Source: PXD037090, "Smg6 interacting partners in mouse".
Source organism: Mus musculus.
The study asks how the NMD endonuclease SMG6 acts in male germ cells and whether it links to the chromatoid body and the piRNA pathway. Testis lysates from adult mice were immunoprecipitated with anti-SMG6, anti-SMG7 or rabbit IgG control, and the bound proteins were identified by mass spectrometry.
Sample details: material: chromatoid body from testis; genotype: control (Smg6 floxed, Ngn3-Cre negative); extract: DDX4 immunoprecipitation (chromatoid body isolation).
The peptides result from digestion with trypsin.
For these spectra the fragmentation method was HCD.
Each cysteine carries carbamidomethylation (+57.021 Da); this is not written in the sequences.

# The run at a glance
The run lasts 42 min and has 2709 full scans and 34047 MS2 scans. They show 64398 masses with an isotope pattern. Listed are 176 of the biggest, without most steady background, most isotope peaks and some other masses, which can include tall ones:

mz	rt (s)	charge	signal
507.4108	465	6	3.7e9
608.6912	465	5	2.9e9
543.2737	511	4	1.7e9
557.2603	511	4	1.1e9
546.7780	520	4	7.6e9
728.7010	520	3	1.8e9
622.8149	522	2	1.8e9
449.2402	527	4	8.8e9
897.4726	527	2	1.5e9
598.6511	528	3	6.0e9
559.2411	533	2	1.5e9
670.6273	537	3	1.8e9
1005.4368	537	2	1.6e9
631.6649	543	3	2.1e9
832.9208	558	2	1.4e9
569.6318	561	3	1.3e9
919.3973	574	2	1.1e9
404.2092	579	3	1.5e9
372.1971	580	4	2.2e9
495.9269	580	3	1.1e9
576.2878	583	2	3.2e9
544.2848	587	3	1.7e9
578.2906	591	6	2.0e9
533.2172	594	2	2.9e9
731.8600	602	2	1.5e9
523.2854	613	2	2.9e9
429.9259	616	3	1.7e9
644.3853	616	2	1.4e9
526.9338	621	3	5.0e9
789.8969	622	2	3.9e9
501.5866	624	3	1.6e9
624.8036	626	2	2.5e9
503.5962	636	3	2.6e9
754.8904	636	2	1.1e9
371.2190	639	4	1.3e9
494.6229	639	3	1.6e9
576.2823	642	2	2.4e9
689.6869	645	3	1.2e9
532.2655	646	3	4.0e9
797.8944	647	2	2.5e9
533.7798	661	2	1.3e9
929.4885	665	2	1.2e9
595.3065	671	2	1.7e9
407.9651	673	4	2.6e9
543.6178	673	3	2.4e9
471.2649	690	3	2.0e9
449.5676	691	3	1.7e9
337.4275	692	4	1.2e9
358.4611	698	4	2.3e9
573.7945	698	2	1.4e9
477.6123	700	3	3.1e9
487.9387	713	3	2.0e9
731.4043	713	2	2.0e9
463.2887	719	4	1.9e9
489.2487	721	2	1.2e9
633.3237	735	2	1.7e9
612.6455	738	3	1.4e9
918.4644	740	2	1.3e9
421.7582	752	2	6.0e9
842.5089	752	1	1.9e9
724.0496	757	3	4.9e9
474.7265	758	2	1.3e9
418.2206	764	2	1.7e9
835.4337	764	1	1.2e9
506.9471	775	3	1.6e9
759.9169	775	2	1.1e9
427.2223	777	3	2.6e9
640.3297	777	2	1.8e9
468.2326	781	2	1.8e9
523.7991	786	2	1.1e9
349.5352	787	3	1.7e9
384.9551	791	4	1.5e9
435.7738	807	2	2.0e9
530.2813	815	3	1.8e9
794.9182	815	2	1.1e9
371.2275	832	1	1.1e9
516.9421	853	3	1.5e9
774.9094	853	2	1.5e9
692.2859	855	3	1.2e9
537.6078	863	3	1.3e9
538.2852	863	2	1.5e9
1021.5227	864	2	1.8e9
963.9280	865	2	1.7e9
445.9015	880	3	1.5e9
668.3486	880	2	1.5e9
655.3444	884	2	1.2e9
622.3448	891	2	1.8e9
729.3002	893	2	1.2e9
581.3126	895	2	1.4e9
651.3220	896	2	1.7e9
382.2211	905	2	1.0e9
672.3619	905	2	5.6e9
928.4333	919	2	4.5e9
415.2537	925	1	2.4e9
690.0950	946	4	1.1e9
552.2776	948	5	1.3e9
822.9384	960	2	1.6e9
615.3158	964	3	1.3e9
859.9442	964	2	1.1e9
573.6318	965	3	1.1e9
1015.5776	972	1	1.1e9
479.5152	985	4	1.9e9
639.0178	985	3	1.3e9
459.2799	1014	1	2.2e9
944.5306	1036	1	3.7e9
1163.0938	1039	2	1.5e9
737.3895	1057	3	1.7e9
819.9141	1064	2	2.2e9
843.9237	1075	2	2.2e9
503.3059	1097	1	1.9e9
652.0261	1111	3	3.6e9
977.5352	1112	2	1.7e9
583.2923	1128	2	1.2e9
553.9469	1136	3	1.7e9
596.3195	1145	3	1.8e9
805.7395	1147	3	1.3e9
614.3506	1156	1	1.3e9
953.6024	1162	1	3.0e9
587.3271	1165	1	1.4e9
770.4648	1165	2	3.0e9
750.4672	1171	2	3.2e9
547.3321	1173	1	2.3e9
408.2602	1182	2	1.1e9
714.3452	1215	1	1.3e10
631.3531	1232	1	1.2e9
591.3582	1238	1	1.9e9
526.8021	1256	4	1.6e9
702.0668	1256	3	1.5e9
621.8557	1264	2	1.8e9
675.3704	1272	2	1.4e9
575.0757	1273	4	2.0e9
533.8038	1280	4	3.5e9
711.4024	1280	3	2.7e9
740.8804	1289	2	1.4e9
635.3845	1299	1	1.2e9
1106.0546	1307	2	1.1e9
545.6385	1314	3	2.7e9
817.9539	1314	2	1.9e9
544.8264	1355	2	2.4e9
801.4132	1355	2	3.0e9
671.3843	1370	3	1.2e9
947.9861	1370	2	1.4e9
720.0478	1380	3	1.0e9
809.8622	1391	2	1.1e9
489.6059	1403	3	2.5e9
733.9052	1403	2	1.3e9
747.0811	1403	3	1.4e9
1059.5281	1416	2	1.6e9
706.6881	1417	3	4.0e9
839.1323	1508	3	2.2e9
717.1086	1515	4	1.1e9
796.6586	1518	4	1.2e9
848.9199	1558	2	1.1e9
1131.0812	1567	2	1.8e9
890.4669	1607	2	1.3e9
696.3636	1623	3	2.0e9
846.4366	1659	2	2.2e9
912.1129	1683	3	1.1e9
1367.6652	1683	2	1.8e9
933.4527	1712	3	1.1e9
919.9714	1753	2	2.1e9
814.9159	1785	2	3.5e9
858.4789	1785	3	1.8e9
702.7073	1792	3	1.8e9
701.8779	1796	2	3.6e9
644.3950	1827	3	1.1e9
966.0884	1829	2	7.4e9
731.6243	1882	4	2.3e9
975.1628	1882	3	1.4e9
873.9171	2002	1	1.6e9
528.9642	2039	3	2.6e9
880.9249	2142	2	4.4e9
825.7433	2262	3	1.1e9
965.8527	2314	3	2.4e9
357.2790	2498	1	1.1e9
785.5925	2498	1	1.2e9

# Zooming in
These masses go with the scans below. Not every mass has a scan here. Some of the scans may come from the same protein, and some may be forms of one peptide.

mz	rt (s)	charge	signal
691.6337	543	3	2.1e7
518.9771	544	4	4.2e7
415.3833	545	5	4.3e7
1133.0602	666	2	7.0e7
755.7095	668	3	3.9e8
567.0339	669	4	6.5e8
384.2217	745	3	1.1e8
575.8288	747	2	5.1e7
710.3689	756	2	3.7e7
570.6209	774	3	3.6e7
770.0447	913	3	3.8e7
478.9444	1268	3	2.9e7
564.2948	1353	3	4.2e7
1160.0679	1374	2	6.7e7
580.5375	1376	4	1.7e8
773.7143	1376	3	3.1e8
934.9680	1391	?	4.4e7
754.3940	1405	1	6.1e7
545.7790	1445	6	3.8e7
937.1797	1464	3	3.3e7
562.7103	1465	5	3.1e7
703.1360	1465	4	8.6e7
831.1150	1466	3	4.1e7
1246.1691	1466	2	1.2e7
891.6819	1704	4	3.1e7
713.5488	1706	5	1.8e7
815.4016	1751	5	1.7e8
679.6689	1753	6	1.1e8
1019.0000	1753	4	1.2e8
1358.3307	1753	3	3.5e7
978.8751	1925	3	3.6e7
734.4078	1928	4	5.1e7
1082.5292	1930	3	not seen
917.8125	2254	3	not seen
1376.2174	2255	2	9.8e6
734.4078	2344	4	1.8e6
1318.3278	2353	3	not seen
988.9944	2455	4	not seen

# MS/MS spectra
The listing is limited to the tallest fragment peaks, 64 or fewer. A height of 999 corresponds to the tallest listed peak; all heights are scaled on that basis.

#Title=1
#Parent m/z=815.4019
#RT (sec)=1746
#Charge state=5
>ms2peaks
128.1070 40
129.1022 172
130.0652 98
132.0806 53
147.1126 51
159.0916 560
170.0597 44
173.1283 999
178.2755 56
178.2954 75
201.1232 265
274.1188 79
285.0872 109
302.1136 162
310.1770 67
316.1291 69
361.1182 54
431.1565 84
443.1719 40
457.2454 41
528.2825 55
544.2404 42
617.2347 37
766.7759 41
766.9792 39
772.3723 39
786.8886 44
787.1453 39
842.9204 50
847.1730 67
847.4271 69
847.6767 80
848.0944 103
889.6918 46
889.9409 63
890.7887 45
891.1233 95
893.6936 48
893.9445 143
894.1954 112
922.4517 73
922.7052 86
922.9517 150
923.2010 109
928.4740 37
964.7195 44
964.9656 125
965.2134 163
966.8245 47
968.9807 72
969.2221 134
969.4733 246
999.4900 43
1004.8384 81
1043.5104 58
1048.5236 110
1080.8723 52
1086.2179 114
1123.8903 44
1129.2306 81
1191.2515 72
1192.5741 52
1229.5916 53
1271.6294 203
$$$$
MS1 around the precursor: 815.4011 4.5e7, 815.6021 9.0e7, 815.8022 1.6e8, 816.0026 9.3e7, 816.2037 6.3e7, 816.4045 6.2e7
Call: TVWDWELMNDIKPIWQRPSKEVEEDEYKAFYK
How sure: high, 99%
Explained peaks:
m/z 129.1022: y1-H2O
m/z 147.1126: y1
m/z 159.0916: imm(W)
m/z 173.1283: a2
m/z 201.1232: b2
m/z 274.1188: internal WD-CO
m/z 302.1136: internal WD
m/z 310.1770: y2
m/z 316.1291: internal WE
m/z 361.1182: internal MND
m/z 431.1565: internal DWE
m/z 457.2454: y3
m/z 528.2825: y4
m/z 544.2404: internal DWEL
m/z 617.2347: internal WDWE
m/z 848.0944: y20+++
m/z 890.7887: y21+++
m/z 891.1233: y21+++ 13C
m/z 922.4517: y15-H2O++
m/z 922.9517: y15-H2O++ 13C
m/z 928.4740: y22+++
m/z 966.8245: y23+++
m/z 1004.8384: y24+++
m/z 1048.5236: y25+++
m/z 1086.2179: y26+++
m/z 1129.2306: y27+++
m/z 1191.2515: y28+++
m/z 1229.5916: y29+++
m/z 1271.6294: y20++

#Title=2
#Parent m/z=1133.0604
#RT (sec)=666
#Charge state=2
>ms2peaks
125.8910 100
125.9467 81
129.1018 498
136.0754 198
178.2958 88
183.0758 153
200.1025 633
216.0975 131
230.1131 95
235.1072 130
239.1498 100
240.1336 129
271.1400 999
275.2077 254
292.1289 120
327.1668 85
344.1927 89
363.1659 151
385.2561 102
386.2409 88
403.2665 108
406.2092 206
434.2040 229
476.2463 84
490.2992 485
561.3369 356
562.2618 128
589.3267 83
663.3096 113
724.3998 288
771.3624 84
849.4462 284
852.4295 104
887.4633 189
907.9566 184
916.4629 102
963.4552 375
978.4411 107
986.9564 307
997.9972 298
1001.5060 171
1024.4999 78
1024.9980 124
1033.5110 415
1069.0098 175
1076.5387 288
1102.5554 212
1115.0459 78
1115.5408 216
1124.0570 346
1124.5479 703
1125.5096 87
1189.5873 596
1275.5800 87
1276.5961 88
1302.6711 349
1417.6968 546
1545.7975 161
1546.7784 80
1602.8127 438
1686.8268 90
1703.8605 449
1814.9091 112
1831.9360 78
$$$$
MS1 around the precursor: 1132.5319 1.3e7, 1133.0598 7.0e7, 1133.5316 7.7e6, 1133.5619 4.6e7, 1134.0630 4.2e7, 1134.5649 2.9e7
Call: AQAYQTGKDISTNYYASQKK
How sure: high, 99%
Explained peaks:
m/z 129.1018: y1-H2O
m/z 136.0754: imm(Y)
m/z 183.0758: b2-NH3
m/z 200.1025: b2
m/z 216.0975: internal TN
m/z 230.1131: internal QT
m/z 235.1072: internal AY
m/z 271.1400: b3
m/z 275.2077: y2
m/z 292.1289: internal YQ
m/z 344.1927: internal SQK
m/z 363.1659: internal QAY
m/z 385.2561: y3-H2O
m/z 386.2409: y3-NH3
m/z 403.2665: y3
m/z 406.2092: a4
m/z 434.2040: b4
m/z 490.2992: y4
m/z 561.3369: y5
m/z 562.2618: b5
m/z 663.3096: b6
m/z 724.3998: y6
m/z 771.3624: b14++
m/z 852.4295: y15++
m/z 887.4633: y7
m/z 907.9566: y16-NH3++
m/z 916.4629: y16++
m/z 963.4552: b9
m/z 986.9564: b18-H2O++
m/z 997.9972: y17++
m/z 1001.5060: y8
m/z 1024.4999: y18-H2O++
m/z 1024.9980: y18-NH3++
m/z 1033.5110: y18++
m/z 1076.5387: b10
m/z 1102.5554: y9
m/z 1124.0570: precursor-H2O++
m/z 1124.5479: precursor-NH3++
m/z 1189.5873: y10
m/z 1302.6711: y11
m/z 1417.6968: y12
m/z 1545.7975: y13
m/z 1602.8127: y14
m/z 1686.8268: y15-NH3
m/z 1703.8605: y15
m/z 1814.9091: y16-NH3
m/z 1831.9360: y16
Probably co-isolated: YKPVCNQVECHPYLNQSK (2+), giving y4 476.2463, y5 589.3267, y7 849.4462, y10 1275.5800

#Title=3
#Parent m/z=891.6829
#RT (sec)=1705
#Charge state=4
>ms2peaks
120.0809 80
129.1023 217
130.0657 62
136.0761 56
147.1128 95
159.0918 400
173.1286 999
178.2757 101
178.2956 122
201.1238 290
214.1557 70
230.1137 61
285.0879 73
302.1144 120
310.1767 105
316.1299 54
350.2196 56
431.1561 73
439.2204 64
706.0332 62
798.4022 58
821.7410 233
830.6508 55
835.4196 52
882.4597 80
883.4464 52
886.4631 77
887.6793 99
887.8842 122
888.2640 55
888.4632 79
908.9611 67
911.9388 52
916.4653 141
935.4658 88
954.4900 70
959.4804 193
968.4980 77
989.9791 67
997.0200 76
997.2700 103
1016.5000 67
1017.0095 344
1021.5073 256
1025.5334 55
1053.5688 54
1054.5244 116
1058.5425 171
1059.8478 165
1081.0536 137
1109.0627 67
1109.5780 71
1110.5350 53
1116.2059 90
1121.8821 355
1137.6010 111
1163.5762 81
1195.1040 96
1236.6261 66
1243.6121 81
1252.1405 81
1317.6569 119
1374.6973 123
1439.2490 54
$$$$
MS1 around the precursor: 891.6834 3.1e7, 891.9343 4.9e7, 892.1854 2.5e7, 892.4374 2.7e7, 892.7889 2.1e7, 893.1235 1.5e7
Compared with scan 1, the neutral mass is about 509.27 Da lighter. The peaks in common include that scan's b2, y1 and y2. Moved by the same mass, divided by the ion's charge: that scan's y20++ to 1017.0095 (y16++ here), y26+++ to 916.4653 (y22+++ here), y27+++ to 959.4804 (y23+++ here), y28+++ to 1021.5073 (y24+++ here), y29+++ to 1059.8478 (y25+++ here).
Call: TVWDWELMNDIKPIWQRPSKEVEEDEYK
How sure: high, 99%
Explained peaks:
m/z 129.1023: y1-H2O
m/z 136.0761: imm(Y)
m/z 147.1128: y1
m/z 159.0918: imm(W)
m/z 173.1286: a2
m/z 201.1238: b2
m/z 302.1144: internal WD
m/z 310.1767: y2
m/z 316.1299: internal WE
m/z 431.1561: internal DWE
m/z 439.2204: y3
m/z 911.9388: y14++
m/z 916.4653: y22+++
m/z 959.4804: y23+++
m/z 1017.0095: y16++
m/z 1021.5073: y24+++
m/z 1059.8478: y25+++
m/z 1081.0536: y17++
m/z 1121.8821: y26+++
m/z 1137.6010: y18++
m/z 1195.1040: y19++
m/z 1243.6121: y20-NH3++
m/z 1252.1405: y20++
m/z 1317.6569: y21++

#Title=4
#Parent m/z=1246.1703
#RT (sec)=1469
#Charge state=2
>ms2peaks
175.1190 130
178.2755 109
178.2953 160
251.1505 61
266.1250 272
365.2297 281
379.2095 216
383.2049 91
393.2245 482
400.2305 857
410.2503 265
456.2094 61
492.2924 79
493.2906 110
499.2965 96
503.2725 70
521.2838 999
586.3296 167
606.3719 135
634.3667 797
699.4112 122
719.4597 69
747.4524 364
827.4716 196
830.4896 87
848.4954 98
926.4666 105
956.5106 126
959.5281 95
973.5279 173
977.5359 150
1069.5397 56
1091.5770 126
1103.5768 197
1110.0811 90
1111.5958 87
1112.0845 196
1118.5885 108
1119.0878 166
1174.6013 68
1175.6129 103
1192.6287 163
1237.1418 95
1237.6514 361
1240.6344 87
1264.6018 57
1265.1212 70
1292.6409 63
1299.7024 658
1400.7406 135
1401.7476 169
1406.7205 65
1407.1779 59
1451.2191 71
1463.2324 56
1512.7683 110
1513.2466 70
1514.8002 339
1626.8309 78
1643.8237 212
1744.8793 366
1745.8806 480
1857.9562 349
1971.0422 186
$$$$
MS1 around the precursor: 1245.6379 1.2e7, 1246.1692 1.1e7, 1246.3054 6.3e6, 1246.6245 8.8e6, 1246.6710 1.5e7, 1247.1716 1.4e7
Call: AAIHQILTENTPVFEQLSVPQR
How sure: high, 99%
Explained peaks:
m/z 175.1190: y1
m/z 251.1505: internal IH
m/z 266.1250: internal HQ
m/z 365.2297: a4
m/z 379.2095: internal IHQ
m/z 383.2049: y3-NH3
m/z 393.2245: b4
m/z 400.2305: y3
m/z 492.2924: internal IHQI
m/z 499.2965: y4
m/z 503.2725: b5-H2O
m/z 521.2838: b5
m/z 586.3296: y5
m/z 606.3719: a6
m/z 634.3667: b6
m/z 699.4112: y6
m/z 747.4524: b7
m/z 827.4716: y7
m/z 830.4896: b8-H2O
m/z 848.4954: b8
m/z 956.5106: y8
m/z 959.5281: b9-H2O
m/z 977.5359: b9
m/z 1091.5770: b10
m/z 1103.5768: y9
m/z 1110.0811: y19-NH3++
m/z 1118.5885: y19++
m/z 1119.0878: y19++ 13C
m/z 1174.6013: b11-H2O
m/z 1175.6129: b11-NH3
m/z 1192.6287: b11
m/z 1237.1418: precursor-H2O++
m/z 1237.6514: precursor-NH3++
m/z 1299.7024: y11
m/z 1400.7406: y12
m/z 1401.7476: y12 13C
m/z 1514.8002: y13
m/z 1626.8309: y14-NH3
m/z 1643.8237: y14
m/z 1744.8793: y15
m/z 1745.8806: y15 13C
m/z 1857.9562: y16
m/z 1971.0422: y17

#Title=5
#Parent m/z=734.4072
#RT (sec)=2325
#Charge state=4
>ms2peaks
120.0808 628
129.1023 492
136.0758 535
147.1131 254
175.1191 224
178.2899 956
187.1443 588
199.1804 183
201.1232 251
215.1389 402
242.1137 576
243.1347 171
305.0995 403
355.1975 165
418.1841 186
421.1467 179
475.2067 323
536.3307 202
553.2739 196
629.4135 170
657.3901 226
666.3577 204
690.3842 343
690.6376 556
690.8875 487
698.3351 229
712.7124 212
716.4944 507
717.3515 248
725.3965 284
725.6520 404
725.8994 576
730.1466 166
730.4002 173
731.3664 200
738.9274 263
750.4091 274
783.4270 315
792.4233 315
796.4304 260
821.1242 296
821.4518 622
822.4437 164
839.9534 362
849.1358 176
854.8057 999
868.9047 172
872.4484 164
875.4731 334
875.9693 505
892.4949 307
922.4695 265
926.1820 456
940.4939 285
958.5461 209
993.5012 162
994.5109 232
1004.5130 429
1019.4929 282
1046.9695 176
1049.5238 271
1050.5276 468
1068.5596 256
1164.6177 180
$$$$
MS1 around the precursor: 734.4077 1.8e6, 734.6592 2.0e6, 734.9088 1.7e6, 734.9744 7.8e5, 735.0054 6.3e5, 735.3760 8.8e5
Call: GTTITLVLKEEASDYLELDTIKNLVR
How sure: high, 99%
Explained peaks:
m/z 136.0758: imm(Y)
m/z 175.1191: y1
m/z 242.1137: b3-H2O
m/z 355.1975: b4-H2O
m/z 536.3307: y9++
m/z 629.4135: y5
m/z 657.3901: y11++
m/z 712.7124: y18+++
m/z 730.1466: precursor-NH3++++
m/z 730.4002: precursor-NH3++++ 13C
m/z 738.9274: y12++
m/z 750.4091: y19+++
m/z 783.4270: y20+++
m/z 796.4304: y13++
m/z 821.1242: y21+++
m/z 821.4518: y21+++ 13C
m/z 839.9534: y14++
m/z 854.8057: y22+++
m/z 875.4731: y15++
m/z 875.9693: y15++ 13C
m/z 892.4949: y23+++
m/z 926.1820: y24+++
m/z 1004.5130: y17++
m/z 1068.5596: y18++

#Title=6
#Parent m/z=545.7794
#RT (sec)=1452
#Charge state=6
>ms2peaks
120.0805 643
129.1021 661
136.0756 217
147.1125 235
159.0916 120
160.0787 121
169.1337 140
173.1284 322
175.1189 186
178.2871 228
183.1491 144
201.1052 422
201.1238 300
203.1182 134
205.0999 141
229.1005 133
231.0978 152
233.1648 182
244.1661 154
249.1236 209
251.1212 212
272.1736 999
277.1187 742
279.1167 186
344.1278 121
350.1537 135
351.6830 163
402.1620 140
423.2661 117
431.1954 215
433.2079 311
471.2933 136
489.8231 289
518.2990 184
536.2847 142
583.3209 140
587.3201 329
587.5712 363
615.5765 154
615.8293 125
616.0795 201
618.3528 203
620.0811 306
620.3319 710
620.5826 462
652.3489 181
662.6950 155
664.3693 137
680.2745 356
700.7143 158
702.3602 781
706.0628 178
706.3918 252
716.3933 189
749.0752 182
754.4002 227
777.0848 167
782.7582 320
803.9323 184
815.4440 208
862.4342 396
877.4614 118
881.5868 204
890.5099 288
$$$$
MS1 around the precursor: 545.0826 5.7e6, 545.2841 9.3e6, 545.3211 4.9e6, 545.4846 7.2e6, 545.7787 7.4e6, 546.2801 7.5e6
Call: no confident match

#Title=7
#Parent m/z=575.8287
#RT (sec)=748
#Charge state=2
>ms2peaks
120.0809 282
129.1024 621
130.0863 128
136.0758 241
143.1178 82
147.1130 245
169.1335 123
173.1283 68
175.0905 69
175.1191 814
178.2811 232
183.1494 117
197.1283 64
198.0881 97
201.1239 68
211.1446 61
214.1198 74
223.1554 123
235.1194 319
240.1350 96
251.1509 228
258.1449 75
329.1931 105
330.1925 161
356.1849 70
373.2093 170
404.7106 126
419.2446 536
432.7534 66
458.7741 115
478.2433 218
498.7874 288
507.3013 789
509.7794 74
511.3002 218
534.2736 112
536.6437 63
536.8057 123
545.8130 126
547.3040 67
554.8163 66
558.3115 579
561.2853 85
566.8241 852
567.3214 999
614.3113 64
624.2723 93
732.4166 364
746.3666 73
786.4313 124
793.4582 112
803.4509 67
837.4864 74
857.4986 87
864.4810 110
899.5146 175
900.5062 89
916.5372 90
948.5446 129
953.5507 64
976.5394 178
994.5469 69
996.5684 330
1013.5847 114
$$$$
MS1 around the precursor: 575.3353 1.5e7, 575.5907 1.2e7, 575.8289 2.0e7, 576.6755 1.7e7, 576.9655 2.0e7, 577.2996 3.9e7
Call: HPLIRDMLR
How sure: high, 99%
Explained peaks:
m/z 175.1191: y1
m/z 183.1494: internal PL-CO
m/z 211.1446: internal PL
m/z 235.1194: b2
m/z 330.1925: b3-H2O
m/z 419.2446: y3
m/z 458.7741: y7++
m/z 498.7874: y8-NH3++
m/z 507.3013: y8++
m/z 534.2736: y4
m/z 566.8241: precursor-H2O++
m/z 567.3214: precursor-NH3++
m/z 732.4166: b6
m/z 786.4313: y6-NH3
m/z 803.4509: y6
m/z 899.5146: y7-NH3
m/z 916.5372: y7
m/z 948.5446: a8
m/z 976.5394: b8
m/z 996.5684: y8-NH3
m/z 1013.5847: y8

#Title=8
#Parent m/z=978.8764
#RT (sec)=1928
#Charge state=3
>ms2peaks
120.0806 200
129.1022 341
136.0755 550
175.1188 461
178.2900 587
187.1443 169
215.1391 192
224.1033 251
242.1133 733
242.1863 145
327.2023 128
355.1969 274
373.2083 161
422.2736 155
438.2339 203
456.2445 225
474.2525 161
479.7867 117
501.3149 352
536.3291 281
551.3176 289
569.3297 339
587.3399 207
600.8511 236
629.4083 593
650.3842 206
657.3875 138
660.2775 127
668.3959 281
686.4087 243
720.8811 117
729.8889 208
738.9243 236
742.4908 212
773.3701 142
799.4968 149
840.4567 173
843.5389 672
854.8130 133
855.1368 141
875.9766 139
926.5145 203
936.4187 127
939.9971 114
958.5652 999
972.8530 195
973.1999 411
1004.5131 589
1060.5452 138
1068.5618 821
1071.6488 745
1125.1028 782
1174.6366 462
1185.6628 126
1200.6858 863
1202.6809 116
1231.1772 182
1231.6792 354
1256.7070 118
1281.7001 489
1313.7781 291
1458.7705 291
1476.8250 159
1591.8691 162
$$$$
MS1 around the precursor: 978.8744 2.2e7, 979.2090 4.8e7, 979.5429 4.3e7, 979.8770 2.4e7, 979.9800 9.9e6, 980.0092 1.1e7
Same neutral mass as scan 5, at another charge, but 7 min earlier. The peaks in common include that scan's y1, y5, y9++, y11++, y12++, y17++ and y18++.
Call: GTTITLVLKEEASDYLELDTIKNLVR
How sure: high, 99%
Explained peaks:
m/z 136.0755: imm(Y)
m/z 175.1188: y1
m/z 187.1443: internal TI-CO
m/z 215.1391: internal TI
m/z 242.1133: b3-H2O
m/z 242.1863: internal LK
m/z 327.2023: internal NLV
m/z 355.1969: b4-H2O
m/z 373.2083: b4
m/z 422.2736: y7++
m/z 456.2445: b5-H2O
m/z 474.2525: b5
m/z 479.7867: y8++
m/z 501.3149: y4
m/z 536.3291: y9++
m/z 569.3297: b6-H2O
m/z 587.3399: b6
m/z 600.8511: y10++
m/z 629.4083: y5
m/z 657.3875: y11++
m/z 668.3959: b7-H2O
m/z 686.4087: b7
m/z 720.8811: b14-H2O++
m/z 729.8889: b14++
m/z 738.9243: y12++
m/z 742.4908: y6
m/z 799.4968: b8
m/z 843.5389: y7
m/z 939.9971: y16++
m/z 958.5652: y8
m/z 973.1999: precursor-NH3+++
m/z 1004.5131: y17++
m/z 1068.5618: y18++
m/z 1071.6488: y9
m/z 1125.1028: y19++
m/z 1174.6366: y20++
m/z 1185.6628: b11
m/z 1200.6858: y10
m/z 1231.1772: y21++
m/z 1231.6792: y21++ 13C
m/z 1256.7070: b12
m/z 1281.7001: y22++
m/z 1313.7781: y11
m/z 1458.7705: b14
m/z 1476.8250: y12
m/z 1591.8691: y13

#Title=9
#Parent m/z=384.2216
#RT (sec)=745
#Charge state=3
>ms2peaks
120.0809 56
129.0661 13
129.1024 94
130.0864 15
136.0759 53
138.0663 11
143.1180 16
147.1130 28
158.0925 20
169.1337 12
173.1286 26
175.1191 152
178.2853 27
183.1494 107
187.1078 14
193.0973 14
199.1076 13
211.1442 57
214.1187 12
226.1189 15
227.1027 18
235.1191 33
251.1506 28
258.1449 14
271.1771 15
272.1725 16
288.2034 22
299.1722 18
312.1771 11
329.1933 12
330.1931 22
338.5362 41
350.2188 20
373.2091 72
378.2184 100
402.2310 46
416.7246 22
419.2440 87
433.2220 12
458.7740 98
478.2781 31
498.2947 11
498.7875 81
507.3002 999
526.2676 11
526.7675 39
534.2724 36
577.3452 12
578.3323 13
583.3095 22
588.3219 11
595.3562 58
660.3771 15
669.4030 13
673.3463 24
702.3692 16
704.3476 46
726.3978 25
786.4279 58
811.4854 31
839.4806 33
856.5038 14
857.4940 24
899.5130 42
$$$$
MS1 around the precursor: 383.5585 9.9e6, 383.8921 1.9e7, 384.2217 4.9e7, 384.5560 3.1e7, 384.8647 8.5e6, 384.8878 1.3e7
Same neutral mass as scan 7, in a different charge state and at about the same time. Recurring here: that scan's b2, y1, y3, y4, y7++ and y8++.
Call: HPLIRDMLR
How sure: high, 99%
Explained peaks:
m/z 158.0925: y1-NH3
m/z 175.1191: y1
m/z 183.1494: internal PL-CO
m/z 211.1442: internal PL
m/z 235.1191: b2
m/z 271.1771: y2-NH3
m/z 288.2034: y2
m/z 330.1931: b3-H2O
m/z 338.5362: y8+++
m/z 378.2184: precursor-H2O+++
m/z 402.2310: y6++
m/z 419.2440: y3
m/z 458.7740: y7++
m/z 498.2947: y8-H2O++
m/z 498.7875: y8-NH3++
m/z 507.3002: y8++
m/z 534.2724: y4
m/z 595.3562: internal PLIRD
m/z 673.3463: y5-NH3
m/z 726.3978: internal PLIRDM
m/z 786.4279: y6-NH3
m/z 899.5130: y7-NH3
Probably co-isolated: LHVQVTVPEK (3+), giving y1 147.1130, b2 251.1506, b3 350.2188, y3 373.2091, b4 478.2781, b5 577.3452

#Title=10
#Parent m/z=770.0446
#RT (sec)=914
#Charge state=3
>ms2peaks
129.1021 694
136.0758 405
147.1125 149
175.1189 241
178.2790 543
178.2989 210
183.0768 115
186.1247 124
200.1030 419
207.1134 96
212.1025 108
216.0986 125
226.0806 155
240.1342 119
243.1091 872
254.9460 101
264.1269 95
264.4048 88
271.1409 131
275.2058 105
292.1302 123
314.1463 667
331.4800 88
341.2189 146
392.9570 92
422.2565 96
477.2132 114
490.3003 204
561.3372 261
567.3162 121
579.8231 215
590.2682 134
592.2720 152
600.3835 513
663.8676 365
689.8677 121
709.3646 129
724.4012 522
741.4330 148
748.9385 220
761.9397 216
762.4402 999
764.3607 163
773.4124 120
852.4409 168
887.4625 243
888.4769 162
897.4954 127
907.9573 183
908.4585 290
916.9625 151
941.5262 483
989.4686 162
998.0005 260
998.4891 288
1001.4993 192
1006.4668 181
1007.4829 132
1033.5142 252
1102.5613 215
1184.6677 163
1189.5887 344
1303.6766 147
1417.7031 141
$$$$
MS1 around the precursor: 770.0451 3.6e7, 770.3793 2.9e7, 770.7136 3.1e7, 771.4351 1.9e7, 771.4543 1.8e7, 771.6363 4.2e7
Against scan 2, the neutral mass is about 43.01 Da heavier. The peaks in common include scan 2's y7, y8, y9, y10, y12, y15++, y17++ and y18++. Moved by the same mass: scan 2's b2 to 243.1091, b3 to 314.1463, b4 to 477.2132, b9 to 1006.4668.
Call: [Carbamyl]-AQAYQTGKDISTNYYASQKK
How sure: medium, 80%
Close rivals: anything else, very low, 20%
Explained peaks:
m/z 129.1021: y1-H2O
m/z 136.0758: imm(Y)
m/z 147.1125: y1
m/z 186.1247: internal GK
m/z 200.1030: internal QA
m/z 216.0986: internal TN
m/z 226.0806: b2-NH3
m/z 243.1091: b2
m/z 275.2058: y2
m/z 292.1302: internal YQ
m/z 314.1463: b3
m/z 477.2132: b4
m/z 490.3003: y4
m/z 561.3372: y5
m/z 709.3646: y12++
m/z 724.4012: y6
m/z 764.3607: precursor-NH3+++
m/z 773.4124: y13++
m/z 852.4409: y15++
m/z 887.4625: y7
m/z 907.9573: y16-NH3++
m/z 908.4585: y16-NH3++ 13C
m/z 989.4686: y17-NH3++
m/z 998.0005: y17++
m/z 1001.4993: y8
m/z 1006.4668: b9
m/z 1033.5142: y18++
m/z 1102.5613: y9
m/z 1189.5887: y10
m/z 1417.7031: y12

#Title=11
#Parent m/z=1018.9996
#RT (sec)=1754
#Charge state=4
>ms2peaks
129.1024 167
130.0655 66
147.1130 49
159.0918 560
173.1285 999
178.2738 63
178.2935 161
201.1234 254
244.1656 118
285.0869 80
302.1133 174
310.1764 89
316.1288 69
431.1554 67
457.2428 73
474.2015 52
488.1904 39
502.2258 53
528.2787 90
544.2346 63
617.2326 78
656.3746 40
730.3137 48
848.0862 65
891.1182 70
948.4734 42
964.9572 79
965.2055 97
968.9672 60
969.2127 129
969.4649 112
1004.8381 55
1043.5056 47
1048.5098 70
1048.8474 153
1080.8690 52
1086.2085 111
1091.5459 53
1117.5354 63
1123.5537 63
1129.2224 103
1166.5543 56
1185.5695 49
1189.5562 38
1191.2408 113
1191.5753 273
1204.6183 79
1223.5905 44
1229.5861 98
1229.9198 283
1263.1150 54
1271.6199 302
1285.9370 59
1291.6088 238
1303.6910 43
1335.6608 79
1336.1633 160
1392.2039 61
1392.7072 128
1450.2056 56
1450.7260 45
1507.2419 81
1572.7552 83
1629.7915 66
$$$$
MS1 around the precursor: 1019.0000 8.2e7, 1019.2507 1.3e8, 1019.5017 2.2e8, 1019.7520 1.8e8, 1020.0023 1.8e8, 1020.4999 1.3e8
Same neutral mass as scan 1, at another charge and at about the same time. Shared peaks include that scan's y20++, y20+++, y24+++, y25+++, y26+++, y27+++, y28+++ and y29+++.
Call: TVWDWELMNDIKPIWQRPSKEVEEDEYKAFYK
How sure: high, 99%
Explained peaks:
m/z 129.1024: y1-H2O
m/z 147.1130: y1
m/z 159.0918: imm(W)
m/z 173.1285: a2
m/z 201.1234: b2
m/z 302.1133: internal WD
m/z 310.1764: y2
m/z 316.1288: internal WE
m/z 431.1554: internal DWE
m/z 457.2428: y3
m/z 474.2015: internal LMND
m/z 488.1904: internal WDW
m/z 502.2258: b4
m/z 528.2787: y4
m/z 544.2346: internal DWEL
m/z 617.2326: internal WDWE
m/z 656.3746: y5
m/z 848.0862: y20+++
m/z 948.4734: y7
m/z 968.9672: y30++++
m/z 969.2127: y30++++ 13C
m/z 969.4649: y30++++ 13C2
m/z 1004.8381: y24+++
m/z 1048.5098: y25+++
m/z 1048.8474: y25+++ 13C
m/z 1086.2085: y26+++
m/z 1129.2224: y27+++
m/z 1166.5543: y18++
m/z 1191.2408: y28+++
m/z 1191.5753: y28+++ 13C
m/z 1229.5861: y29+++
m/z 1229.9198: y29+++ 13C
m/z 1263.1150: y20-NH3++
m/z 1271.6199: y20++
m/z 1291.6088: y30+++
m/z 1335.6608: y21++
m/z 1336.1633: y21++ 13C
m/z 1392.2039: y22++
m/z 1392.7072: y22++ 13C

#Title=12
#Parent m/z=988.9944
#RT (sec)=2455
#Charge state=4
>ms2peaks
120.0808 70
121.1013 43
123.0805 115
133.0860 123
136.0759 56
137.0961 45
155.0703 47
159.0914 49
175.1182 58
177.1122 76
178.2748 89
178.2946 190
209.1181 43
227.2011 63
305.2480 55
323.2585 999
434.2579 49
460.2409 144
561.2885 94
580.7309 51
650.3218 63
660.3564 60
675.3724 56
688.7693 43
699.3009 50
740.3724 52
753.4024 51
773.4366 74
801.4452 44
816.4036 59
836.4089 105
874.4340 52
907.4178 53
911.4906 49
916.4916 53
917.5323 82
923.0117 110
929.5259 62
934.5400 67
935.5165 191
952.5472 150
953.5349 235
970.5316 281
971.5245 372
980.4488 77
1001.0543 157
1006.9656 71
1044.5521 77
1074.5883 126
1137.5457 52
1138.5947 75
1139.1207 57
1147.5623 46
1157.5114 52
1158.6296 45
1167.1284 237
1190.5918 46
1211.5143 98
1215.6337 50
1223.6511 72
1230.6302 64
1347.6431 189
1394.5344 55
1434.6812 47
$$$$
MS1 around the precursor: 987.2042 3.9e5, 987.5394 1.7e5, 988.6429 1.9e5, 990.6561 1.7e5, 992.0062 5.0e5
Call: MTEAQEDGQSTSELIGQFGVGFYSAFLVADKVIVTSK
How sure: low, 60%
Close rivals: anything else, low, 40%
Explained peaks:
m/z 120.0808: imm(F)
m/z 136.0759: imm(Y)
m/z 209.1181: y4-NH3++
m/z 434.2579: y4
m/z 923.0117: y17++
m/z 1001.0543: y19++
m/z 1074.5883: y20++
m/z 1167.1284: y22++
m/z 1394.5344: b13

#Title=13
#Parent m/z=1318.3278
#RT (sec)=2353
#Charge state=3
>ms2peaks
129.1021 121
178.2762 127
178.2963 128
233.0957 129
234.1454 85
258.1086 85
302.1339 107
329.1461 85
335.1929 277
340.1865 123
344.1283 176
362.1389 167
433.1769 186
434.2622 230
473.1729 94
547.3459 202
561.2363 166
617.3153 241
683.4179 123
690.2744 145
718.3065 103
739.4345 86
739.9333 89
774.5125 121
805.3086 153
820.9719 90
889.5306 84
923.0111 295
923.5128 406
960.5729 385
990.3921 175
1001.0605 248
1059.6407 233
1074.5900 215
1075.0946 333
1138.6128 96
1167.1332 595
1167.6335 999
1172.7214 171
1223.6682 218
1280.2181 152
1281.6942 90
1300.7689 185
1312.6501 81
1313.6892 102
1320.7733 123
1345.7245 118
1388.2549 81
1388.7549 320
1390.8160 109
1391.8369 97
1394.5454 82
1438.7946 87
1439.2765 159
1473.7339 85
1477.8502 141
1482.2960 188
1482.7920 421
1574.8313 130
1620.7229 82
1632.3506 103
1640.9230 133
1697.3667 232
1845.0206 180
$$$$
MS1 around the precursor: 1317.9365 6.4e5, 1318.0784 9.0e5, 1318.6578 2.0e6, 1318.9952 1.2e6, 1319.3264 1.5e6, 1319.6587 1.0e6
Call: MTEAQEDGQSTSELIGQFGVGFYSAFLVADKVIVTSK
How sure: high, 99%
Explained peaks:
m/z 129.1021: y1-H2O
m/z 233.0957: b2
m/z 234.1454: y2
m/z 258.1086: internal QE
m/z 302.1339: internal TEA
m/z 329.1461: internal EAQ
m/z 335.1929: y3
m/z 344.1283: b3-H2O
m/z 362.1389: b3
m/z 433.1769: b4
m/z 434.2622: y4
m/z 547.3459: y5
m/z 561.2363: b5
m/z 690.2744: b6
m/z 739.4345: y14++
m/z 739.9333: y14++ 13C
m/z 774.5125: y7
m/z 805.3086: b7
m/z 820.9719: y15++
m/z 889.5306: y8
m/z 923.0111: y17++
m/z 923.5128: y17++ 13C
m/z 960.5729: y9
m/z 990.3921: b9
m/z 1001.0605: y19++
m/z 1059.6407: y10
m/z 1074.5900: y20++
m/z 1075.0946: y20++ 13C
m/z 1138.6128: y21++
m/z 1167.1332: y22++
m/z 1167.6335: y22++ 13C
m/z 1172.7214: y11
m/z 1223.6682: y23++
m/z 1280.2181: y24++
m/z 1312.6501: precursor-NH3+++
m/z 1388.2549: y26++
m/z 1390.8160: y13
m/z 1394.5454: b13
m/z 1438.7946: y27++
m/z 1477.8502: y14
m/z 1482.2960: y28++
m/z 1482.7920: y28++ 13C
m/z 1574.8313: y30++
m/z 1620.7229: b15
m/z 1632.3506: y31++
m/z 1640.9230: y15
m/z 1845.0206: y17

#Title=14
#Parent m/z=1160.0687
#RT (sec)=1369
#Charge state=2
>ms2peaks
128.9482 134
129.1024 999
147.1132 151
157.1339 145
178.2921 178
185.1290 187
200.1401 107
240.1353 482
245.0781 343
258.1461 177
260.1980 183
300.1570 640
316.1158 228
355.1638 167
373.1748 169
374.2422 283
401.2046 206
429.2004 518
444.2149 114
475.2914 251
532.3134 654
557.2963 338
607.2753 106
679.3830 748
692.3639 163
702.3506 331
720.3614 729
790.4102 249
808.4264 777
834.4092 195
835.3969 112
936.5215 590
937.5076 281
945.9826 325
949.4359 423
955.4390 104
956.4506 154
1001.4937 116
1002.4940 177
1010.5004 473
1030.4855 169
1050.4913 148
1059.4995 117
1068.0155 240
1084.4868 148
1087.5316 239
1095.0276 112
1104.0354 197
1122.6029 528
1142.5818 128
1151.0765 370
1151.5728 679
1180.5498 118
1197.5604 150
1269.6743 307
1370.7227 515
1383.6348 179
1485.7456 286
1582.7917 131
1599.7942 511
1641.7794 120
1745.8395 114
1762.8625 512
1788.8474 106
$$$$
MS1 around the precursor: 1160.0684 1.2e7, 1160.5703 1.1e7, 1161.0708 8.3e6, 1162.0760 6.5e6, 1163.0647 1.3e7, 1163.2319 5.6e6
Call: IADEKYNDTFWKEFGTNIK
How sure: high, 99%
Explained peaks:
m/z 129.1024: y1-H2O
m/z 147.1132: y1
m/z 157.1339: a2
m/z 185.1290: b2
m/z 240.1353: internal EK-H2O
m/z 245.0781: internal DE
m/z 258.1461: internal EK
m/z 260.1980: y2
m/z 300.1570: b3
m/z 316.1158: internal ADE
m/z 355.1638: internal DEK-H2O
m/z 373.1748: internal DEK
m/z 374.2422: y3
m/z 401.2046: a4
m/z 429.2004: b4
m/z 444.2149: internal ADEK
m/z 475.2914: y4
m/z 532.3134: y5
m/z 557.2963: b5
m/z 679.3830: y6
m/z 692.3639: a6
m/z 702.3506: b6-H2O
m/z 720.3614: b6
m/z 790.4102: y7-H2O
m/z 808.4264: y7
m/z 834.4092: b7
m/z 936.5215: y8
m/z 945.9826: y15++
m/z 949.4359: b8
m/z 1001.4937: y16-H2O++
m/z 1010.5004: y16++
m/z 1030.4855: b17++
m/z 1050.4913: b9
m/z 1059.4995: y17-NH3++
m/z 1068.0155: y17++
m/z 1095.0276: y18-NH3++
m/z 1122.6029: y9
m/z 1151.0765: precursor-H2O++
m/z 1151.5728: precursor-NH3++
m/z 1197.5604: b10
m/z 1269.6743: y10
m/z 1370.7227: y11
m/z 1383.6348: b11
m/z 1485.7456: y12
m/z 1599.7942: y13
m/z 1745.8395: y14-NH3
m/z 1762.8625: y14

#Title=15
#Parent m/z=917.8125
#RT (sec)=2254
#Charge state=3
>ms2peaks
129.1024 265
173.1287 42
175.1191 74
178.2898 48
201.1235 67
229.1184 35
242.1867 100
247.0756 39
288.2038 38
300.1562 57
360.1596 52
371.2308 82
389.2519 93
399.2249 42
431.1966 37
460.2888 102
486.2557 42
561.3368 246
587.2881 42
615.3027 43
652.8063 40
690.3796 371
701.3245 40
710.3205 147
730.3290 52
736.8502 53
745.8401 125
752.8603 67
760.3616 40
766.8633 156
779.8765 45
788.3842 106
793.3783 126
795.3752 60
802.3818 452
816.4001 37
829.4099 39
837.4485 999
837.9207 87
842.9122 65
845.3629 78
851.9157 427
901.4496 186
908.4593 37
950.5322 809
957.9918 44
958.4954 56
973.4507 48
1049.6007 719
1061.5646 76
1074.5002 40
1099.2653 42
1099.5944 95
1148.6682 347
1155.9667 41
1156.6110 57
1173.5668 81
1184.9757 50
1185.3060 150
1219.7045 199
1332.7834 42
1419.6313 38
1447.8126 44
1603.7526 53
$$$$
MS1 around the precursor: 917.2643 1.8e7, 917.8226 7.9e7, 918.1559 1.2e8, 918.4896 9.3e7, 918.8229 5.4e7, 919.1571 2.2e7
Call: IKEDEDDKTVMDLAVVLFETATLR
How sure: high, 99%
Explained peaks:
m/z 173.1287: internal TV-CO
m/z 175.1191: y1
m/z 201.1235: internal TV
m/z 229.1184: internal DL
m/z 242.1867: b2
m/z 247.0756: internal MD
m/z 288.2038: y2
m/z 300.1562: internal DLA
m/z 360.1596: internal MDL
m/z 371.2308: b3
m/z 389.2519: y3
m/z 399.2249: internal DLAV
m/z 431.1966: internal MDLA
m/z 460.2888: y4
m/z 486.2557: b4
m/z 561.3368: y5
m/z 587.2881: b10++
m/z 615.3027: b5
m/z 652.8063: b11++
m/z 690.3796: y6
m/z 710.3205: b12++
m/z 730.3290: b6
m/z 766.8633: b13++
m/z 793.3783: b14-H2O++
m/z 802.3818: b14++
m/z 837.4485: y7
m/z 842.9122: b15-H2O++
m/z 851.9157: b15++
m/z 901.4496: b16++
m/z 950.5322: y8
m/z 957.9918: b17++
m/z 958.4954: b17++ 13C
m/z 973.4507: b8
m/z 1049.6007: y9
m/z 1074.5002: b9
m/z 1148.6682: y10
m/z 1173.5668: b10
m/z 1219.7045: y11
m/z 1332.7834: y12
m/z 1419.6313: b12
m/z 1447.8126: y13
m/z 1603.7526: b14

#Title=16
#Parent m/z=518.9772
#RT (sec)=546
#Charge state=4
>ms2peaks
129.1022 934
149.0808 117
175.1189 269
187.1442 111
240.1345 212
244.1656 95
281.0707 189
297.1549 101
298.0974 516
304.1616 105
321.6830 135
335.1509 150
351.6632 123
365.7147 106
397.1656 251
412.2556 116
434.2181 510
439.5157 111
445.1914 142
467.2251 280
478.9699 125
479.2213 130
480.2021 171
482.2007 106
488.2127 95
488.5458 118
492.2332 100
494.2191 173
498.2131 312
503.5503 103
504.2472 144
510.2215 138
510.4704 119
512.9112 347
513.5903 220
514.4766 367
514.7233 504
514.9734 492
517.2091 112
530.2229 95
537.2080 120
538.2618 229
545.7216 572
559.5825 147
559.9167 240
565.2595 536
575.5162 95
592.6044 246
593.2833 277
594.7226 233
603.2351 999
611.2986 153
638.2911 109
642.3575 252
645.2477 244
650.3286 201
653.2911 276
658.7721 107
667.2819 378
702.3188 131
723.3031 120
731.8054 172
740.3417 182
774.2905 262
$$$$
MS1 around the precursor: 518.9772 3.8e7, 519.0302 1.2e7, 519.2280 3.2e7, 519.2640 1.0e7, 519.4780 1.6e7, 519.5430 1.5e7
Call: CHVTIEKDGGCNHMVCR
How sure: high, 99%
Explained peaks:
m/z 175.1189: y1
m/z 298.0974: b2
m/z 335.1509: y2
m/z 351.6632: y5++
m/z 397.1656: b3
m/z 434.2181: y3
m/z 445.1914: y11+++
m/z 478.9699: y16++++
m/z 479.2213: y16++++ 13C
m/z 480.2021: b4-H2O
m/z 492.2332: b8++
m/z 498.2131: b4
m/z 503.5503: b13+++
m/z 514.4766: precursor-H2O++++
m/z 514.7233: precursor-NH3++++
m/z 514.9734: precursor-NH3++++ 13C
m/z 517.2091: y8++
m/z 537.2080: y9-NH3++
m/z 545.7216: y9++
m/z 559.5825: y14+++
m/z 559.9167: y14+++ 13C
m/z 565.2595: y4
m/z 592.6044: y15+++
m/z 593.2833: b5-H2O
m/z 594.7226: y10-NH3++
m/z 603.2351: y10++
m/z 611.2986: b5
m/z 638.2911: y16+++
m/z 658.7721: y11-NH3++
m/z 667.2819: y11++
m/z 702.3188: y5
m/z 731.8054: y12++
m/z 740.3417: b6

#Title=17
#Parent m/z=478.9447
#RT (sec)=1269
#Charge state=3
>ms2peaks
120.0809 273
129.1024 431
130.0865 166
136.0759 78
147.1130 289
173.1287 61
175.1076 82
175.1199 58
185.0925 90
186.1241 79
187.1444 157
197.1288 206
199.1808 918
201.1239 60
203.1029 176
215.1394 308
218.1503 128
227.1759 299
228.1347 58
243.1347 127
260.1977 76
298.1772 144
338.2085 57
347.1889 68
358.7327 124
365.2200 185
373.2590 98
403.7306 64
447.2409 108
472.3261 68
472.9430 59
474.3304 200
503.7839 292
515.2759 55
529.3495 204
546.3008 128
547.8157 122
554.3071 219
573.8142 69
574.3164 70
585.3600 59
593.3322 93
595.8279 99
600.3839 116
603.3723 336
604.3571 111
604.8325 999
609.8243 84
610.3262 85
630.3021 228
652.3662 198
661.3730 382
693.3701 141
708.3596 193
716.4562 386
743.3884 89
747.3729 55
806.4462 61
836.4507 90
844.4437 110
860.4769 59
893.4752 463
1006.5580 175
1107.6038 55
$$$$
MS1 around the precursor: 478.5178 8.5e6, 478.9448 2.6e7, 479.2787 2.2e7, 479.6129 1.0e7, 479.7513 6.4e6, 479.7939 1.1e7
Call: LLTTIGKDLDFAK
How sure: high, 99%
Explained peaks:
m/z 120.0809: imm(F)
m/z 129.1024: y1-H2O
m/z 130.0865: y1-NH3
m/z 147.1130: y1
m/z 175.1076: internal TT-CO
m/z 185.0925: internal TT-H2O
m/z 186.1241: internal GK
m/z 187.1444: internal LT-CO
m/z 197.1288: internal LT-H2O
m/z 199.1808: a2
m/z 201.1239: y2-NH3
m/z 203.1029: internal TT
m/z 215.1394: internal LT
m/z 218.1503: y2
m/z 227.1759: b2
m/z 365.2200: y3
m/z 447.2409: y8++
m/z 472.9430: precursor-H2O+++
m/z 503.7839: y9++
m/z 554.3071: y10++
m/z 593.3322: y5
m/z 595.8279: y11-H2O++
m/z 604.8325: y11++
m/z 652.3662: y12-H2O++
m/z 661.3730: y12++
m/z 708.3596: y6
m/z 836.4507: y7
m/z 893.4752: y8
m/z 1006.5580: y9
m/z 1107.6038: y10

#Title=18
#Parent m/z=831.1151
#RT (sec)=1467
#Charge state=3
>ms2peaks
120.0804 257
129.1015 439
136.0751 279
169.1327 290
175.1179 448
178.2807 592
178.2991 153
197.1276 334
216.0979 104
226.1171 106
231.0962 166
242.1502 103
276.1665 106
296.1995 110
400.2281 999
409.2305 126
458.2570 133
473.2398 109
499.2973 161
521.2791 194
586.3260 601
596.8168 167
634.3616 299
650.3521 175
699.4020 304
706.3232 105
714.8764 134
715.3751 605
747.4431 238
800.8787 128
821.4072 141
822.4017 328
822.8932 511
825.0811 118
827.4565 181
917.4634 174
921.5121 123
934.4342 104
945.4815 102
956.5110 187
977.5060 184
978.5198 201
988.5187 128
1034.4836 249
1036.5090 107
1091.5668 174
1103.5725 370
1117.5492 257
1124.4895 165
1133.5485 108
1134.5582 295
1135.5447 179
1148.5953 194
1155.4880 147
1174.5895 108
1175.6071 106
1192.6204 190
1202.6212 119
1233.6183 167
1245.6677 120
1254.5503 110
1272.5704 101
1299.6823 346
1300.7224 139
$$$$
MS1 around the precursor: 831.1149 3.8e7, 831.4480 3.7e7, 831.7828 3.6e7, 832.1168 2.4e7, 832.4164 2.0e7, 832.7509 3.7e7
The same neutral mass as scan 4, at another charge and at about the same time. The peaks in common include scan 4's y3, y4, y5, y6, y7, y8, y9 and y11.
Call: AAIHQILTENTPVFEQLSVPQR
How sure: high, 99%
Explained peaks:
m/z 120.0804: imm(F)
m/z 175.1179: y1
m/z 400.2281: y3
m/z 499.2973: y4
m/z 521.2791: b5
m/z 586.3260: y5
m/z 596.8168: b11++
m/z 634.3616: b6
m/z 650.3521: y11++
m/z 699.4020: y6
m/z 747.4431: b7
m/z 822.4017: y14++
m/z 827.4565: y7
m/z 956.5110: y8
m/z 977.5060: y17-NH3++
m/z 988.5187: b18-NH3++
m/z 1091.5668: b10
m/z 1103.5725: y9
m/z 1175.6071: b11-NH3
m/z 1192.6204: b11
m/z 1299.6823: y11

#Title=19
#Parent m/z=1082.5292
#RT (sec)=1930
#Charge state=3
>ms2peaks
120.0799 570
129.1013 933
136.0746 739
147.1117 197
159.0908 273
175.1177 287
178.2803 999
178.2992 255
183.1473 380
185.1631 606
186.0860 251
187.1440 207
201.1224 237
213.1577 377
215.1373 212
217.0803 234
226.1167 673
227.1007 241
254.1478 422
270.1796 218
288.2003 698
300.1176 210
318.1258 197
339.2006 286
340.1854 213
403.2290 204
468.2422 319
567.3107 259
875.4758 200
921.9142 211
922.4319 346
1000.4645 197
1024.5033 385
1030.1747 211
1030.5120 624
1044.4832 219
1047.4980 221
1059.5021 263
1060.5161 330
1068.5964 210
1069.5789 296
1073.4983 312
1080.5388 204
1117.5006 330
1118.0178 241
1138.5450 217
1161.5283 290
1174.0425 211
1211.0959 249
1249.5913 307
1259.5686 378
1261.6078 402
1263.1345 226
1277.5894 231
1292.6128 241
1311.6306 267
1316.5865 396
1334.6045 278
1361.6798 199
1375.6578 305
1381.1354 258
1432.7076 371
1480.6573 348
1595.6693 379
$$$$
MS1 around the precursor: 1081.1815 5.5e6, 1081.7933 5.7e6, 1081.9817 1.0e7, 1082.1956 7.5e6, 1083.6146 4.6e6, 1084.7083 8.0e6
Call: VLGTLENGNLDLYFVDFGDN[Deamidated]GDCALKDLR at M+1
How sure: fairly high, 90%
Explained peaks:
m/z 120.0799: imm(F)
m/z 136.0746: imm(Y)
m/z 175.1177: y1
m/z 185.1631: a2
m/z 213.1577: b2
m/z 270.1796: b3
m/z 288.2003: y2
m/z 403.2290: y3
m/z 875.4758: y7
m/z 921.9142: y16++
m/z 1030.5120: y9-NH3
m/z 1117.5006: y19++
m/z 1174.0425: y20++
m/z 1259.5686: y22++
m/z 1277.5894: y11
m/z 1316.5865: y23++
m/z 1334.6045: y12
m/z 1381.1354: y24++

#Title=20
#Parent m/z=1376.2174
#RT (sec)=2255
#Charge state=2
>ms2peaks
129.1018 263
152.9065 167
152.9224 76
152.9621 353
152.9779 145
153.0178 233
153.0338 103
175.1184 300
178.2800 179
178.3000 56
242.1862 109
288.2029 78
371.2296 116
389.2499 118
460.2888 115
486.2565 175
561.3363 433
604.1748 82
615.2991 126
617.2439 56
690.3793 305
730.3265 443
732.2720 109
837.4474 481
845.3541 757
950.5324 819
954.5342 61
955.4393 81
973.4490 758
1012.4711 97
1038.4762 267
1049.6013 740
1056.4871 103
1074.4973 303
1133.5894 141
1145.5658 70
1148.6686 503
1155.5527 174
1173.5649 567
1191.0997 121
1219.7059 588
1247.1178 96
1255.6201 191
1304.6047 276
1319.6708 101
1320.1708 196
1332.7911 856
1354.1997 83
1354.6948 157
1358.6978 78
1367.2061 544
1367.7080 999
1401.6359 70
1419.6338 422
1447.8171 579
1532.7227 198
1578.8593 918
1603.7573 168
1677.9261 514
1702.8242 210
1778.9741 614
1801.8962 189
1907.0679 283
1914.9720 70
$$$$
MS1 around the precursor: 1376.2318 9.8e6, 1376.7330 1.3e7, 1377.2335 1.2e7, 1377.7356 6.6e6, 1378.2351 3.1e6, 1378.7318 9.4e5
Same neutral mass as scan 15, at another charge and at about the same time. The peaks in common include that scan's y6, y7, y8, y9, y10, y11, y12 and y13.
Call: IKEDEDDKTVMDLAVVLFETATLR
How sure: fairly high, 90%
Explained peaks:
m/z 175.1184: y1
m/z 242.1862: b2
m/z 288.2029: y2
m/z 371.2296: b3
m/z 389.2499: y3
m/z 460.2888: y4
m/z 486.2565: b4
m/z 561.3363: y5
m/z 615.2991: b5
m/z 690.3793: y6
m/z 730.3265: b6
m/z 837.4474: y7
m/z 845.3541: b7
m/z 950.5324: y8
m/z 955.4393: b8-H2O
m/z 973.4490: b8
m/z 1049.6013: y9
m/z 1056.4871: b9-H2O
m/z 1074.4973: b9
m/z 1133.5894: y20++
m/z 1145.5658: a10
m/z 1148.6686: y10
m/z 1155.5527: b10-H2O
m/z 1173.5649: b10
m/z 1191.0997: y21++
m/z 1219.7059: y11
m/z 1247.1178: y22-NH3++
m/z 1255.6201: y22++
m/z 1304.6047: b11
m/z 1319.6708: y23++
m/z 1320.1708: y23++ 13C
m/z 1332.7911: y12
m/z 1367.2061: precursor-H2O++
m/z 1367.7080: precursor-NH3++
m/z 1419.6338: b12
m/z 1447.8171: y13
m/z 1532.7227: b13
m/z 1578.8593: y14
m/z 1603.7573: b14
m/z 1677.9261: y15
m/z 1702.8242: b15
m/z 1778.9741: y16
m/z 1801.8962: b16
m/z 1907.0679: y17
m/z 1914.9720: b17

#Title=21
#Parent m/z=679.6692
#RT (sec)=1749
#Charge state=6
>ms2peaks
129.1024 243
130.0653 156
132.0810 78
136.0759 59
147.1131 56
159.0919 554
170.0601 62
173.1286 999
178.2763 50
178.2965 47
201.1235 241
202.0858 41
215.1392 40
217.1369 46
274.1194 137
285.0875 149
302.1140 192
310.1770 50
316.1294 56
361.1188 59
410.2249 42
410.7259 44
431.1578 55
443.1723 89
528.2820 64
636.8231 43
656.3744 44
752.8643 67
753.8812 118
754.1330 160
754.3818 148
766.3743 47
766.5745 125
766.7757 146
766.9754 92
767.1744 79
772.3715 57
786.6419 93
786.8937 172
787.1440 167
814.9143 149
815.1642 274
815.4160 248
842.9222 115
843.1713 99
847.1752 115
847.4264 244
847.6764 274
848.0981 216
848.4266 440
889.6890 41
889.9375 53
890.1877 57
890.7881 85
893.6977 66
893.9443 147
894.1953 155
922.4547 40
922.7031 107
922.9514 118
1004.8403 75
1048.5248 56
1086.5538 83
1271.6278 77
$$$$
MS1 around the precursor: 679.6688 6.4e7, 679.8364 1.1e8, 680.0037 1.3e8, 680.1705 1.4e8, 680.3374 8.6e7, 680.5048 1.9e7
The same neutral mass as scan 1, at another charge and at about the same time. The peaks in common include scan 1's y1, y2, y4, y20++, y20+++, y21+++, y24+++ and y25+++.
Call: TVWDWELMNDIKPIWQRPSKEVEEDEYKAFYK
How sure: fairly high, 90%
Explained peaks:
m/z 129.1024: y1-H2O
m/z 136.0759: imm(Y)
m/z 147.1131: y1
m/z 159.0919: imm(W)
m/z 173.1286: a2
m/z 201.1235: b2
m/z 310.1770: y2
m/z 361.1188: internal MND
m/z 410.2249: y6++
m/z 410.7259: y6++ 13C
m/z 431.1578: internal DWE
m/z 528.2820: y4
m/z 656.3744: y5
m/z 766.3743: b12++
m/z 848.0981: y20+++
m/z 848.4266: y20+++ 13C
m/z 890.7881: y21+++
m/z 922.4547: y15-H2O++
m/z 1004.8403: y24+++
m/z 1048.5248: y25+++
m/z 1271.6278: y20++

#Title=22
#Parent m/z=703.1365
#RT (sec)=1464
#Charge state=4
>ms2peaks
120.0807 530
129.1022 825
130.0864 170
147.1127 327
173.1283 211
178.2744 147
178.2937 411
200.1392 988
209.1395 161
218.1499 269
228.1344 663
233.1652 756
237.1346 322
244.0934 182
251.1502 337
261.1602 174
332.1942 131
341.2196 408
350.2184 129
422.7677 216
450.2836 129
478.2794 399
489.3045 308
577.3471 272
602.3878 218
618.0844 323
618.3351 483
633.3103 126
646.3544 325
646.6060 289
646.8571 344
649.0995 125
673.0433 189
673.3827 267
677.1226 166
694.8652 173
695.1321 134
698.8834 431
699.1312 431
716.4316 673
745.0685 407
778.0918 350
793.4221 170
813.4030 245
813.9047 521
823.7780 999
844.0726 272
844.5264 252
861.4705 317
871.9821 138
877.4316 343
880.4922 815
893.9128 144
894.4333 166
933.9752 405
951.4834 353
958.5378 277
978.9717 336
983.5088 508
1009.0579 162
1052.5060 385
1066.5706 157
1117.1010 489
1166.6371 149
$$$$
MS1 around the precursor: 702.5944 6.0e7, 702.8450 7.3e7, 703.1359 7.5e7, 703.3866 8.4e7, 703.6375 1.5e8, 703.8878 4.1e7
Call: NLLHVTDTGVGMTREELVKNLGTIAK
How sure: high, 99%
Explained peaks:
m/z 129.1022: y1-H2O
m/z 130.0864: y1-NH3
m/z 147.1127: y1
m/z 200.1392: a2
m/z 209.1395: internal HV-CO
m/z 218.1499: y2
m/z 228.1344: b2
m/z 237.1346: internal HV
m/z 251.1502: internal LH
m/z 341.2196: b3
m/z 350.2184: internal LHV
m/z 422.7677: y8++
m/z 450.2836: a4
m/z 478.2794: b4
m/z 489.3045: y5
m/z 577.3471: b5
m/z 602.3878: y6
m/z 618.0844: y23++++
m/z 618.3351: y23++++ 13C
m/z 646.3544: y24++++
m/z 646.6060: y24++++ 13C
m/z 646.8571: y24++++ 13C2
m/z 673.0433: y19+++
m/z 673.3827: y19+++ 13C
m/z 698.8834: precursor-NH3++++
m/z 699.1312: precursor-NH3++++ 13C
m/z 716.4316: y7
m/z 745.0685: y21+++
m/z 778.0918: y22+++
m/z 793.4221: b7
m/z 823.7780: y23+++
m/z 844.5264: y8
m/z 861.4705: y24+++
m/z 871.9821: y16-NH3++
m/z 877.4316: b16++
m/z 880.4922: y16++
m/z 933.9752: b17++
m/z 951.4834: b9
m/z 958.5378: y18++
m/z 983.5088: b18++
m/z 1009.0579: y19++
m/z 1066.5706: y20++
m/z 1117.1010: y21++
m/z 1166.6371: y22++

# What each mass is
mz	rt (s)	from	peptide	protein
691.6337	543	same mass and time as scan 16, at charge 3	CHVTIEKDGGCNHMVCR	Arih1
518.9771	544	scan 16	CHVTIEKDGGCNHMVCR	Arih1
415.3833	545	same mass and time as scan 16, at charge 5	CHVTIEKDGGCNHMVCR	Arih1
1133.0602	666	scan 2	AQAYQTGKDISTNYYASQKK	Hsp90b1
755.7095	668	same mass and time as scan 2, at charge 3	AQAYQTGKDISTNYYASQKK	Hsp90b1
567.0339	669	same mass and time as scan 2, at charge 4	AQAYQTGKDISTNYYASQKK	Hsp90b1
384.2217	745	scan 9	HPLIRDMLR	Hsp90b1
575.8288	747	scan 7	HPLIRDMLR	Hsp90b1
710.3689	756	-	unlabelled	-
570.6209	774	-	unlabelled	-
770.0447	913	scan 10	[Carbamyl]-AQAYQTGKDISTNYYASQKK (uncertain)	Hsp90b1, if the peptide is right
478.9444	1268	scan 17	LLTTIGKDLDFAK	Eif4g1
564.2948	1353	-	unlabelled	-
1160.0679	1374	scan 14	IADEKYNDTFWKEFGTNIK	Hsp90b1
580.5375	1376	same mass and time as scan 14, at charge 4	IADEKYNDTFWKEFGTNIK	Hsp90b1
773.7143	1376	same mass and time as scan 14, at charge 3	IADEKYNDTFWKEFGTNIK	Hsp90b1
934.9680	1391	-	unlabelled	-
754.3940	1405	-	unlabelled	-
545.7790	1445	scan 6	unlabelled	-
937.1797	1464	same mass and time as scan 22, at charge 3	NLLHVTDTGVGMTREELVKNLGTIAK	Hsp90b1
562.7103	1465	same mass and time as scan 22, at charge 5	NLLHVTDTGVGMTREELVKNLGTIAK	Hsp90b1
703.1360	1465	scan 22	NLLHVTDTGVGMTREELVKNLGTIAK	Hsp90b1
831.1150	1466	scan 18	AAIHQILTENTPVFEQLSVPQR	Tdrkh
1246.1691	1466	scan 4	AAIHQILTENTPVFEQLSVPQR	Tdrkh
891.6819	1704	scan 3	TVWDWELMNDIKPIWQRPSKEVEEDEYK	Hsp90b1
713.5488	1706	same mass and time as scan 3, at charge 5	TVWDWELMNDIKPIWQRPSKEVEEDEYK	Hsp90b1
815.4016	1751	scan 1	TVWDWELMNDIKPIWQRPSKEVEEDEYKAFYK	Hsp90b1
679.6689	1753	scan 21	TVWDWELMNDIKPIWQRPSKEVEEDEYKAFYK	Hsp90b1
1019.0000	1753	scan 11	TVWDWELMNDIKPIWQRPSKEVEEDEYKAFYK	Hsp90b1
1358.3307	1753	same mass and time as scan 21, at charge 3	TVWDWELMNDIKPIWQRPSKEVEEDEYKAFYK	Hsp90b1
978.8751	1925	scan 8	GTTITLVLKEEASDYLELDTIKNLVR	Hsp90b1
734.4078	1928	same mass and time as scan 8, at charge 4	GTTITLVLKEEASDYLELDTIKNLVR	Hsp90b1
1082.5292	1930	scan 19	VLGTLENGNLDLYFVDFGDN[Deamidated]GDCALKDLR at M+1	Tdrkh
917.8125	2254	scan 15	IKEDEDDKTVMDLAVVLFETATLR	Hsp90b1
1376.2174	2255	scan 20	IKEDEDDKTVMDLAVVLFETATLR	Hsp90b1
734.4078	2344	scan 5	GTTITLVLKEEASDYLELDTIKNLVR	Hsp90b1
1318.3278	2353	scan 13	MTEAQEDGQSTSELIGQFGVGFYSAFLVADKVIVTSK	Hsp90b1
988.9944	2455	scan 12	MTEAQEDGQSTSELIGQFGVGFYSAFLVADKVIVTSK (uncertain)	Hsp90b1, if the peptide is right

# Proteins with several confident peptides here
- Scans 1, 2, 3, 5, 7, 8, 9, 11, 13, 14, 15, 20, 21 and 22: 9 peptides of Endoplasmin (Hsp90b1, P08113). These scans cover residues 143-168, 178-214, 244-269, 329-360, 475-493, 664-683, 691-699 and 701-724 of its 802 residues. Scans 10 and 12 may belong here too.
- Scans 4, 18 and 19: 2 peptides of Tudor and KH domain-containing protein (Tdrkh, Q80VL1). These scans cover residues 113-134 and 375-403 of its 560 residues.